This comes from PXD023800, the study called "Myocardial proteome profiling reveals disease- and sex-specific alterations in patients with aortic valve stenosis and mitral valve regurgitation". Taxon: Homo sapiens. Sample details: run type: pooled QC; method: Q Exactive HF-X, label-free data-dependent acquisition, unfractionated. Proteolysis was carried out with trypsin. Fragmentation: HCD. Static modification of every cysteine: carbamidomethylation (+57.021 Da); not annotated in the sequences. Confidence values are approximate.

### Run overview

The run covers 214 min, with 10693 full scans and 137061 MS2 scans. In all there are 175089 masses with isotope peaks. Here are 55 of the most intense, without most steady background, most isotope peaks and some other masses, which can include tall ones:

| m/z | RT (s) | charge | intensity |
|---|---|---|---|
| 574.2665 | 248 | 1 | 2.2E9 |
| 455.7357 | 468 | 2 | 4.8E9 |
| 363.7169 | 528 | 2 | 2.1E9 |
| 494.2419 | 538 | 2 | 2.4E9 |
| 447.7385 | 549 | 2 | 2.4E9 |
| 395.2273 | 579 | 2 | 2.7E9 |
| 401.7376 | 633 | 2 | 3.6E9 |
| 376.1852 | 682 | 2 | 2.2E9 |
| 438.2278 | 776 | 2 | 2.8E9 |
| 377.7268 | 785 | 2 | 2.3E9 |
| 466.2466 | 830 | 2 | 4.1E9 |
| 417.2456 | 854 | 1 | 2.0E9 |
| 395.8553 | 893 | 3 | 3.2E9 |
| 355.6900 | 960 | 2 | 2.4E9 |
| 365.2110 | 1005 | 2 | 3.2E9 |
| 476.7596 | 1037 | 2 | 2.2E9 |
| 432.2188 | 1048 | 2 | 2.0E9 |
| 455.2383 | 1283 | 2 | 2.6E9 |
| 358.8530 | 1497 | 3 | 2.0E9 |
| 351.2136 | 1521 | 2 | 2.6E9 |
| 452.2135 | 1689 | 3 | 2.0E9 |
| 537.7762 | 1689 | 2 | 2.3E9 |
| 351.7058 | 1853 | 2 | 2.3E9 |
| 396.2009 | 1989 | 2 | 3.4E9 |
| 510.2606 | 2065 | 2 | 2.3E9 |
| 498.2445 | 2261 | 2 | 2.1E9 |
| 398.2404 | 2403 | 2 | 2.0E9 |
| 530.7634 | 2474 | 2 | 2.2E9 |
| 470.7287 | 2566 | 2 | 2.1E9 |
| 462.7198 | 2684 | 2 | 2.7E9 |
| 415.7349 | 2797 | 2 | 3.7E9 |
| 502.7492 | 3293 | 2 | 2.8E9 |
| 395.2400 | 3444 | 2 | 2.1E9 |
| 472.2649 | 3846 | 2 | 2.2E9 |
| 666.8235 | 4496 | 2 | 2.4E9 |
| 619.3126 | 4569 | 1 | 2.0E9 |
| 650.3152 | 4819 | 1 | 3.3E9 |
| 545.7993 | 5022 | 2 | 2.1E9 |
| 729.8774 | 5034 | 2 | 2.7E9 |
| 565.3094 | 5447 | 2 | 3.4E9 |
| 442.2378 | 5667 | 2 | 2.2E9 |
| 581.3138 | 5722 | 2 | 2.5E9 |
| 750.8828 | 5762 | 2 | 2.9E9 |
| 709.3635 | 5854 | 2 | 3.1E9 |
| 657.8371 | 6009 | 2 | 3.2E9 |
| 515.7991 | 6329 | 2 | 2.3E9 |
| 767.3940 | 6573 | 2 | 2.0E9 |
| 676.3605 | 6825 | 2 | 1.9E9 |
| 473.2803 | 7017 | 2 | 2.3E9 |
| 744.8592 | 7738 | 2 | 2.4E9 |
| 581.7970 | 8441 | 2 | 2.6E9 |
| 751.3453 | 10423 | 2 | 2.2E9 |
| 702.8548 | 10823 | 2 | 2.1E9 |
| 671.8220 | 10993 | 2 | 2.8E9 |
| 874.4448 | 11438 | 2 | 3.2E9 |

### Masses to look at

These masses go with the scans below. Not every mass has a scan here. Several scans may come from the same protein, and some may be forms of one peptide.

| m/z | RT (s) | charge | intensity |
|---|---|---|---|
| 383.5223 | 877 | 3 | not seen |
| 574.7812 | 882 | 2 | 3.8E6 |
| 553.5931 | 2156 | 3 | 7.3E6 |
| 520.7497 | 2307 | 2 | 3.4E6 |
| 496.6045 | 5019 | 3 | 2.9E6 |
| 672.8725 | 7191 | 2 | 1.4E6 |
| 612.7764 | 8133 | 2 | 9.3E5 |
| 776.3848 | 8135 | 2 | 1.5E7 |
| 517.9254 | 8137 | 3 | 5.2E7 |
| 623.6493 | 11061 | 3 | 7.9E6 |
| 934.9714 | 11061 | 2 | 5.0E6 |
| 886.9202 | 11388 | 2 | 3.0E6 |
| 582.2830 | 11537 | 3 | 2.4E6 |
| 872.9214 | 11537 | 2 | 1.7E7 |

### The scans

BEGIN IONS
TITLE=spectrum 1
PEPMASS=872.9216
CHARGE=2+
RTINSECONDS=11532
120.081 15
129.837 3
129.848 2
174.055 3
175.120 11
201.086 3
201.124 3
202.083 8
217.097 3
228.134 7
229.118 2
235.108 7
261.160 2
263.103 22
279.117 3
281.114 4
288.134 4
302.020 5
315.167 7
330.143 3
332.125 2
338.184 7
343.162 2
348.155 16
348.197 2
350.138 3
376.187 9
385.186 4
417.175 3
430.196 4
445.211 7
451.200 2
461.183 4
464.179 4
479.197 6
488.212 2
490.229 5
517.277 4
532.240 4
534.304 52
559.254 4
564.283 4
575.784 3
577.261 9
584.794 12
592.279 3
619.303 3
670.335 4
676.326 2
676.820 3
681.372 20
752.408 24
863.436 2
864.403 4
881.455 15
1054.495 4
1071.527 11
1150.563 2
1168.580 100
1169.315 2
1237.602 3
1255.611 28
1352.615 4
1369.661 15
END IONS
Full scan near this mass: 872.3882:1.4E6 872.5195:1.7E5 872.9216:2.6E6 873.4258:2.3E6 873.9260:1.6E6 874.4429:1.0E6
Fragment annotation: {"175.120": "y1", "338.184": "y2", "534.304": "y4", "681.372": "y5", "752.408": "y6", "881.455": "y7", "1071.527": "y8", "1168.580": "y9", "584.794": "y9^2+", "1255.611": "y10", "1369.661": "y11", "263.103": "b2", "376.187": "b3", "490.229": "b4", "577.261": "b5", "517.277": "y4-17", "863.436": "y7-18", "1054.495": "y8-17", "1150.563": "y9-18", "575.784": "y9-18^2+", "1237.602": "y10-18", "619.303": "y10-18^2+", "1352.615": "y11-17", "676.326": "y11-18^2+", "676.820": "y11-17^2+", "559.254": "b5-18", "235.108": "a2", "348.197": "a3", "201.086": "internal EA", "201.124": "internal DL-28", "202.083": "internal NS", "228.134": "internal LN", "229.118": "internal DL", "288.134": "internal PW(kyn)", "315.167": "internal LNS", "330.143": "internal EAF-18", "343.162": "internal DLN", "348.155": "internal EAF", "417.175": "internal PW(kyn)E", "430.196": "internal DLNS", "445.211": "internal EAFP", "488.212": "internal PW(kyn)EA", "120.081": "immonium F"}
Suggested sequence: FDLNSPW(kyn)EAFPVYR (highly likely)
Source protein: NADH dehydrogenase [ubiquinone] iron-sulfur protein 3, mitochondrial (NDUFS3, O75489)

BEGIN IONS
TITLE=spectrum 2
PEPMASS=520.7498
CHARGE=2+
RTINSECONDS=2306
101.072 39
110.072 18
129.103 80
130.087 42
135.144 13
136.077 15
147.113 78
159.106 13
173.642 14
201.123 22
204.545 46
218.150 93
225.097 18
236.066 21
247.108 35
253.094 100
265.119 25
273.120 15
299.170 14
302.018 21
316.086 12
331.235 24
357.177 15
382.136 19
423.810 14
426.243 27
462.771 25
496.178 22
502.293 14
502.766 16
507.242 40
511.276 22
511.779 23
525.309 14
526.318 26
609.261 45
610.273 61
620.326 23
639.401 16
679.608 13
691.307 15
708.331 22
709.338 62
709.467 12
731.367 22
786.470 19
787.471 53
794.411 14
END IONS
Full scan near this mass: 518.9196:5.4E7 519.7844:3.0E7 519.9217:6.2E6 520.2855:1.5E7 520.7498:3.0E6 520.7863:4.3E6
Fragment annotation: none made
Suggested sequence: not identified

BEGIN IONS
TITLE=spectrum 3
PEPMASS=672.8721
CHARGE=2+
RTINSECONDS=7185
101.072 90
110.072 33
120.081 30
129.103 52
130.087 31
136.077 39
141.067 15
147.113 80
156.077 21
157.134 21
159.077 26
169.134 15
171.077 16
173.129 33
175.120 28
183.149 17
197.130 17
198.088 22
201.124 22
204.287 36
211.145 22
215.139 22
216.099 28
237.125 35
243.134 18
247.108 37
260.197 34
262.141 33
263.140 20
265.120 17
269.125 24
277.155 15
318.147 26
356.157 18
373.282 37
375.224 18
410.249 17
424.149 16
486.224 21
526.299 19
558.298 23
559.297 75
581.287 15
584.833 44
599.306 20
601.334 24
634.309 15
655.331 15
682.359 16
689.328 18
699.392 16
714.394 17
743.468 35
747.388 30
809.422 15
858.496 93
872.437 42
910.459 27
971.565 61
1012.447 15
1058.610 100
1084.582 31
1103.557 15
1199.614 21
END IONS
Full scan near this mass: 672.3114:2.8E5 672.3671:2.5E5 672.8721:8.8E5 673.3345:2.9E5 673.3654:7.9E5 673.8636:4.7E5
Fragment annotation: {"147.113": "y1", "260.197": "y2", "373.282": "y3", "743.468": "y6", "858.496": "y7", "1058.610": "y9", "159.077": "b2", "129.103": "y1-18", "130.087": "y1-17", "584.833": "y10-18^2+", "141.067": "b2-18", "269.125": "b3-18", "356.157": "b4-18", "486.224": "internal LDQE", "101.072": "immonium Q"}
Suggested sequence: ASQSLDQEILLK (almost certain)
Source protein: Bcl-2-like protein 13 (BCL2L13, Q9BXK5)

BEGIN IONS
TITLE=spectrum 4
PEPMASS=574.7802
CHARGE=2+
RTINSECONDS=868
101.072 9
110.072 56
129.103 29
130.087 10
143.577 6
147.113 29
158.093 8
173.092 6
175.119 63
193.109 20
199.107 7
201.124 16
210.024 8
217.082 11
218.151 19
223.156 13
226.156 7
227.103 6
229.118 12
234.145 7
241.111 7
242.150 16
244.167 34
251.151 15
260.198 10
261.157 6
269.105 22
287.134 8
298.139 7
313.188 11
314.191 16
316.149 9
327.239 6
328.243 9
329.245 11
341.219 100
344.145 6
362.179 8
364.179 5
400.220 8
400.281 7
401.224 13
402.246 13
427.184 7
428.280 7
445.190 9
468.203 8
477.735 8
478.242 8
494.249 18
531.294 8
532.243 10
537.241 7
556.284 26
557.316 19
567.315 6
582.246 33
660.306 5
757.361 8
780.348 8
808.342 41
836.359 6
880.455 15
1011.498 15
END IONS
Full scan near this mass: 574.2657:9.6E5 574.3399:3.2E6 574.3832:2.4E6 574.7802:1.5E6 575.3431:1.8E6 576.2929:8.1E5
Fragment annotation: {"147.113": "y1", "244.167": "y2", "341.219": "y3", "567.315": "y5", "880.455": "y8", "1011.498": "y9", "269.105": "b2", "468.203": "b4", "582.246": "b5", "808.342": "b7", "129.103": "y1-18", "130.087": "y1-17", "226.156": "y2-18", "241.111": "a2", "780.348": "a7", "445.190": "internal MQAN", "101.072": "immonium Q", "110.072": "immonium H"}
Suggested sequence: HMQANPEPPK (almost certain)
Source protein: Ras suppressor protein 1 (RSU1, Q15404)

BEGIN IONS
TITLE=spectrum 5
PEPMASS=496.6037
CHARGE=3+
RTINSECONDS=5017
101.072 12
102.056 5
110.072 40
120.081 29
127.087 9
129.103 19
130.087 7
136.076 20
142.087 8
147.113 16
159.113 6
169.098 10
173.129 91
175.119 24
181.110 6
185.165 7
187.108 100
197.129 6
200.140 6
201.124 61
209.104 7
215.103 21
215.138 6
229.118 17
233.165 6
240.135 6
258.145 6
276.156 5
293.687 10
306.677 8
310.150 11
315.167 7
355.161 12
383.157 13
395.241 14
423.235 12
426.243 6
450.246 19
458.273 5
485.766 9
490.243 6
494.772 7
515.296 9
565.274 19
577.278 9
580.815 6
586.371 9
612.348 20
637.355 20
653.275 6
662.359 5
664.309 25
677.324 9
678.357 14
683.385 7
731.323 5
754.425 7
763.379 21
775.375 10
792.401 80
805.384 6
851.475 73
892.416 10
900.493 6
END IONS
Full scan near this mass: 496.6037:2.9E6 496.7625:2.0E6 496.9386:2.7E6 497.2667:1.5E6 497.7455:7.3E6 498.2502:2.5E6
Fragment annotation: {"175.119": "y1", "458.273": "y4", "515.296": "y5", "612.348": "y6", "306.677": "y6^2+", "683.385": "y7", "754.425": "y8", "851.475": "y9", "426.243": "y9^2+", "494.772": "y10^2+", "580.815": "y12^2+", "637.355": "y13^2+", "215.103": "b2", "485.766": "y10-18^2+", "187.108": "a2", "240.135": "internal PAA", "310.150": "internal TAH", "423.235": "internal LTAH", "110.072": "immonium H"}
Suggested sequence: DVLTAHPAAPGPVSR (almost certain)
Source protein: SUN domain-containing protein 1 (SUN1, O94901)

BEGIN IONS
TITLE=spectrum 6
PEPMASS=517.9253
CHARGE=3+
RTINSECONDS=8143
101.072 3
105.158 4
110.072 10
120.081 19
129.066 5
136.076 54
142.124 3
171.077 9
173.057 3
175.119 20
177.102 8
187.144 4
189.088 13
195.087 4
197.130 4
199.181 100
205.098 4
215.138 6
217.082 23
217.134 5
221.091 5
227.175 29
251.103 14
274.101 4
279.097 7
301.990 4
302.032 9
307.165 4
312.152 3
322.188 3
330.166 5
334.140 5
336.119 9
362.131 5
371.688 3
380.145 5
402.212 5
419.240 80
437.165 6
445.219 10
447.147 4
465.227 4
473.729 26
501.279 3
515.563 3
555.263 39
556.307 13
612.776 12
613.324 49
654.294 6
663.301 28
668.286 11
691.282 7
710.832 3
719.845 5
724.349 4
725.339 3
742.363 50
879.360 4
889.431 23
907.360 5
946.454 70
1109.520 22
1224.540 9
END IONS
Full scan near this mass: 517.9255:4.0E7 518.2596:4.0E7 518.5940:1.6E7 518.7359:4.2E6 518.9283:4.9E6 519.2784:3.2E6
Fragment annotation: {"175.119": "y1", "322.188": "y2", "419.240": "y3", "556.307": "y4", "613.324": "y5", "307.165": "y5^2+", "742.363": "y6", "371.688": "y6^2+", "889.431": "y7", "445.219": "y7^2+", "946.454": "y8", "473.729": "y8^2+", "1109.520": "y9", "555.263": "y9^2+", "1224.540": "y10", "612.776": "y10^2+", "663.301": "y11^2+", "719.845": "y12^2+", "227.175": "b2", "402.212": "y3-17", "724.349": "y6-18", "725.339": "y6-17", "654.294": "y11-18^2+", "710.832": "y12-18^2+", "199.181": "a2", "177.102": "internal GF-28", "187.144": "internal LT-28", "189.088": "internal TD-28", "195.087": "internal GH", "197.130": "internal LT-18", "205.098": "internal GF", "215.138": "internal LT", "217.082": "internal TD", "221.091": "internal YG", "251.103": "internal DY-28", "279.097": "internal DY", "330.166": "internal LTD", "334.140": "internal GFE", "336.119": "internal DYG", "380.145": "internal TDY", "437.165": "internal TDYG", "110.072": "immonium H", "120.081": "immonium F", "136.076": "immonium Y"}
Suggested sequence: ILTDYGFEGHPFR (almost certain)
Source protein: NADH dehydrogenase [ubiquinone] iron-sulfur protein 3, mitochondrial (NDUFS3, O75489)

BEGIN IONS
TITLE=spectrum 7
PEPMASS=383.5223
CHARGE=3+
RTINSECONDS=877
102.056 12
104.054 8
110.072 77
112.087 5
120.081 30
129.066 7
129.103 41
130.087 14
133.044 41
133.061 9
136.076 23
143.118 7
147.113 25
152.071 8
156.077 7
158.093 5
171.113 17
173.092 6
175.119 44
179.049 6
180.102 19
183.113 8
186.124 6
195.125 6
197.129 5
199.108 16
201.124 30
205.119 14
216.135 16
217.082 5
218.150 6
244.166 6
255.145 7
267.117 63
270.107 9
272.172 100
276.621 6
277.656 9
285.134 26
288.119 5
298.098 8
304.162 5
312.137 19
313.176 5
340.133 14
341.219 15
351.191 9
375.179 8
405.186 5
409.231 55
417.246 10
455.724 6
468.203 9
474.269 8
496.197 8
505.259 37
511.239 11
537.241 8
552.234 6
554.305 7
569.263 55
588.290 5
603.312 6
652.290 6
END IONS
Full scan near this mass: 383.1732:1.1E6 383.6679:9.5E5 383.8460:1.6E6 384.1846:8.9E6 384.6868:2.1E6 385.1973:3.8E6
The same neutral mass as scan 4, in a different charge state and at about the same time. Shared peaks include scan 4's b4, y1, y2 and y3.
Fragment annotation: {"147.113": "y1", "244.166": "y2", "341.219": "y3", "171.113": "y3^2+", "468.203": "b4", "129.103": "y1-18", "130.087": "y1-17", "102.056": "immonium E", "104.054": "immonium M", "110.072": "immonium H"}
Suggested sequence: HMQANPEPPK (highly likely)
Source protein: Ras suppressor protein 1 (RSU1, Q15404)

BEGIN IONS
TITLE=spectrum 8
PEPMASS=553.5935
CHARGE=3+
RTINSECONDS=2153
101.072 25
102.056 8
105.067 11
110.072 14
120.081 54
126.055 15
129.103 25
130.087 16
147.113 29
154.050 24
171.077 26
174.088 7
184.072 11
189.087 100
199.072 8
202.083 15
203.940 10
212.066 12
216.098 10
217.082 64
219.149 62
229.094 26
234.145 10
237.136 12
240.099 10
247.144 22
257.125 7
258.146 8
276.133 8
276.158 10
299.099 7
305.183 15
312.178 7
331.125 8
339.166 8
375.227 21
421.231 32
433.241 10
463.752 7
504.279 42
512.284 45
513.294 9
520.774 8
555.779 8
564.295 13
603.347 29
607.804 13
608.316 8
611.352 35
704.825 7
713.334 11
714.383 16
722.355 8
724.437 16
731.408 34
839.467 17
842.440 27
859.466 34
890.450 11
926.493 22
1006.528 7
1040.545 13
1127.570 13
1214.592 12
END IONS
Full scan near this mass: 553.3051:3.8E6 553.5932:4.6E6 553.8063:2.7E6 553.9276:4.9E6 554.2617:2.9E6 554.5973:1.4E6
Fragment annotation: {"147.113": "y1", "276.158": "y2", "375.227": "y3", "512.284": "y4", "611.352": "y5", "724.437": "y6", "839.467": "y7", "926.493": "y8", "463.752": "y8^2+", "1040.545": "y9", "520.774": "y9^2+", "1127.570": "y10", "564.295": "y10^2+", "1214.592": "y11", "607.804": "y11^2+", "217.082": "b2", "331.125": "b3", "129.103": "y1-18", "130.087": "y1-17", "258.146": "y2-18", "555.779": "y10-17^2+", "713.334": "y13-17^2+", "199.072": "b2-18", "189.087": "a2", "174.088": "internal NS-28", "184.072": "internal NS-18", "202.083": "internal NS", "229.094": "internal NN", "237.136": "internal VH", "102.056": "immonium E", "110.072": "immonium H"}
Suggested sequence: SENNSSNSDIVHVEK (almost certain)
Source protein: Bcl-2-like protein 13 (BCL2L13, Q9BXK5)

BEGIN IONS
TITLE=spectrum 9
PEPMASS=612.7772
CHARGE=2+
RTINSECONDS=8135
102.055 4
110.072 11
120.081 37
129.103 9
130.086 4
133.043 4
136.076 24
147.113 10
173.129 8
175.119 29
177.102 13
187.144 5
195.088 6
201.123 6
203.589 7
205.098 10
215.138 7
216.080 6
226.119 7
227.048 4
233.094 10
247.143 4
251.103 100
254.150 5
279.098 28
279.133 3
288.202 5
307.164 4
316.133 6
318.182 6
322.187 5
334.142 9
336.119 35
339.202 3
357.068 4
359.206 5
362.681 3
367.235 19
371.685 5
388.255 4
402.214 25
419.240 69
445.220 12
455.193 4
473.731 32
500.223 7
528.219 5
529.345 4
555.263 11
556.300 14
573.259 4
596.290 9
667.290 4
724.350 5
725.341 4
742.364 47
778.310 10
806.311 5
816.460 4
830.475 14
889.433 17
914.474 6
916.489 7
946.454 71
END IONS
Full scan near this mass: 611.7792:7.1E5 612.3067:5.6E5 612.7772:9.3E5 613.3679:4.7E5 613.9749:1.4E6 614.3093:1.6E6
Compared with scan 6, this peptide measures about 327.21 Da lighter. Shared peaks include that scan's y5^2+, y6, y6^2+, y7, y7^2+, y8, y8^2+ and y9^2+.
Fragment annotation: {"175.119": "y1", "322.187": "y2", "419.240": "y3", "556.300": "y4", "307.164": "y5^2+", "742.364": "y6", "371.685": "y6^2+", "889.433": "y7", "445.220": "y7^2+", "946.454": "y8", "473.731": "y8^2+", "555.263": "y9^2+", "279.098": "b2", "336.119": "b3", "806.311": "b7", "402.214": "y3-17", "596.290": "y5-17", "724.350": "y6-18", "725.341": "y6-17", "362.681": "y6-18^2+", "251.103": "a2", "177.102": "internal GF-28", "195.088": "internal GH", "205.098": "internal GF", "334.142": "internal GFE", "102.055": "immonium E", "110.072": "immonium H", "120.081": "immonium F", "136.076": "immonium Y"}
Suggested sequence: DYGFEGHPFR (almost certain)
Source protein: NADH dehydrogenase [ubiquinone] iron-sulfur protein 3, mitochondrial (NDUFS3, O75489)

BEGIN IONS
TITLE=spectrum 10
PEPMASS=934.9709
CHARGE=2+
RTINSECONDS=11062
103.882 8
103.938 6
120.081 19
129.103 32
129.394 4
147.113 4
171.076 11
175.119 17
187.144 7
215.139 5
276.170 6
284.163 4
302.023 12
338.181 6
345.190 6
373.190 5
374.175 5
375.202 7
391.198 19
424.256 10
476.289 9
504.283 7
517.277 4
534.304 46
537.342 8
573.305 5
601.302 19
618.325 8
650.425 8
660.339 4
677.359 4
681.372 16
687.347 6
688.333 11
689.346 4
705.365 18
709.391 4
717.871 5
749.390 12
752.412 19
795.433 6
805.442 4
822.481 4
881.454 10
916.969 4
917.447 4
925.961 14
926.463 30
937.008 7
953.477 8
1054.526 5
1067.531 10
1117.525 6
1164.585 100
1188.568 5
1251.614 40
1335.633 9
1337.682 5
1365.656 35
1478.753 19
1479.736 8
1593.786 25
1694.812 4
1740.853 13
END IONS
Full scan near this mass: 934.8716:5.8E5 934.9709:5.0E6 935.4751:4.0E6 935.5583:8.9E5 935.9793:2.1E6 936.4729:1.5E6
Against scan 1, the neutral mass is about 124.10 Da heavier. Recurring here: scan 1's y1, y2, y4, y5, y6 and y7.
Fragment annotation: {"175.119": "y1", "338.181": "y2", "534.304": "y4", "681.372": "y5", "752.412": "y6", "881.454": "y7", "1067.531": "y8", "1164.585": "y9", "1251.614": "y10", "1365.656": "y11", "1478.753": "y12", "1593.786": "y13", "1740.853": "y14", "276.170": "b2", "391.198": "b3", "504.283": "b4", "618.325": "b5", "705.365": "b6", "1117.525": "b9", "1188.568": "b10", "1335.633": "b11", "1694.812": "b14", "517.277": "y4-17", "373.190": "b3-18", "374.175": "b3-17", "601.302": "b5-17", "687.347": "b6-18", "688.333": "b6-17", "476.289": "a4", "677.359": "a6", "925.961": "parent-18^2+", "926.463": "parent-17^2+", "120.081": "immonium F"}
Suggested sequence: KFDLNSPWEAFPVYR (almost certain)
Source protein: NADH dehydrogenase [ubiquinone] iron-sulfur protein 3, mitochondrial (NDUFS3, O75489)

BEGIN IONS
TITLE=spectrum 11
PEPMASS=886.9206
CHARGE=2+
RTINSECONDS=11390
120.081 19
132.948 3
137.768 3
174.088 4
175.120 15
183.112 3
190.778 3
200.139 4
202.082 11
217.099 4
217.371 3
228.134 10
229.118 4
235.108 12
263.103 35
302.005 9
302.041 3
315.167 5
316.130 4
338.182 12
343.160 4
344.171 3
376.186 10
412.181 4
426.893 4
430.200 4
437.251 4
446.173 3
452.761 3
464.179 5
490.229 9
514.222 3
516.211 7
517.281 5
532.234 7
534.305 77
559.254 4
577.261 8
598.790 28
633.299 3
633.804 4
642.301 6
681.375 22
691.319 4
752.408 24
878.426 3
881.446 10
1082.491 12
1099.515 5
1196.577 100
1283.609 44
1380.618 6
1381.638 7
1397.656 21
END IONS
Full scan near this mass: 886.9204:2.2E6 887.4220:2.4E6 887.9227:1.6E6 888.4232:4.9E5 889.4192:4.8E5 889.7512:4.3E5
Relative to scan 1, this peptide measures about 28.00 Da heavier. Recurring here: scan 1's b4, b5, y1, y2, y4, y5, y6 and y7. Moved by the same mass, divided by the ion's charge: that scan's y8 to 1099.515, y9 to 1196.577, y9^2+ to 598.790, y10 to 1283.609, y11 to 1397.656.
Fragment annotation: {"175.120": "y1", "338.182": "y2", "437.251": "y3", "534.305": "y4", "681.375": "y5", "752.408": "y6", "881.446": "y7", "1099.515": "y8", "1196.577": "y9", "598.790": "y9^2+", "1283.609": "y10", "642.301": "y10^2+", "1397.656": "y11", "263.103": "b2", "376.186": "b3", "490.229": "b4", "577.261": "b5", "517.281": "y4-17", "1082.491": "y8-17", "633.299": "y10-18^2+", "633.804": "y10-17^2+", "1380.618": "y11-17", "559.254": "b5-18", "235.108": "a2", "174.088": "internal NS-28", "200.139": "internal LN-28", "202.082": "internal NS", "228.134": "internal LN", "229.118": "internal DL", "315.167": "internal LNS", "316.130": "internal PW(diox)", "343.160": "internal DLN", "516.211": "internal PW(diox)EA", "120.081": "immonium F"}
Suggested sequence: FDLNSPW(diox)EAFPVYR (highly likely)
Source protein: NADH dehydrogenase [ubiquinone] iron-sulfur protein 3, mitochondrial (NDUFS3, O75489)

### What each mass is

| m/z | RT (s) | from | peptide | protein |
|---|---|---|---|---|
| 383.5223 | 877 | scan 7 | HMQANPEPPK | RSU1 |
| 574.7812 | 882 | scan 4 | HMQANPEPPK | RSU1 |
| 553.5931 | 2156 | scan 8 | SENNSSNSDIVHVEK | BCL2L13 |
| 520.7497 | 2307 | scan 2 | no label | - |
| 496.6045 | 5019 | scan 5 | DVLTAHPAAPGPVSR | SUN1 |
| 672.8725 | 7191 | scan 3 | ASQSLDQEILLK | BCL2L13 |
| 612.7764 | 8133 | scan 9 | DYGFEGHPFR | NDUFS3 |
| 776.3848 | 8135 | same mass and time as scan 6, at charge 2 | ILTDYGFEGHPFR | NDUFS3 |
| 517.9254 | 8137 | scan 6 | ILTDYGFEGHPFR | NDUFS3 |
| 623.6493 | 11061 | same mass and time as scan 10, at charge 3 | KFDLNSPWEAFPVYR | NDUFS3 |
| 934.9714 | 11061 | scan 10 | KFDLNSPWEAFPVYR | NDUFS3 |
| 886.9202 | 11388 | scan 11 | FDLNSPW(diox)EAFPVYR | NDUFS3 |
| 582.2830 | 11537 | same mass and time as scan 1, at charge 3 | FDLNSPW(kyn)EAFPVYR | NDUFS3 |
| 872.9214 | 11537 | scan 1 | FDLNSPW(kyn)EAFPVYR | NDUFS3 |

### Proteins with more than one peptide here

- Scans 1, 6, 9, 10 and 11: 4 peptides of NADH dehydrogenase [ubiquinone] iron-sulfur protein 3, mitochondrial (NDUFS3, O75489). These scans cover residues 187-199 and 232-246 of its 264 residues.
- Scans 3 and 8: 2 peptides of Bcl-2-like protein 13 (BCL2L13, Q9BXK5). These scans cover residues 47-58 and 298-312 of its 485 residues.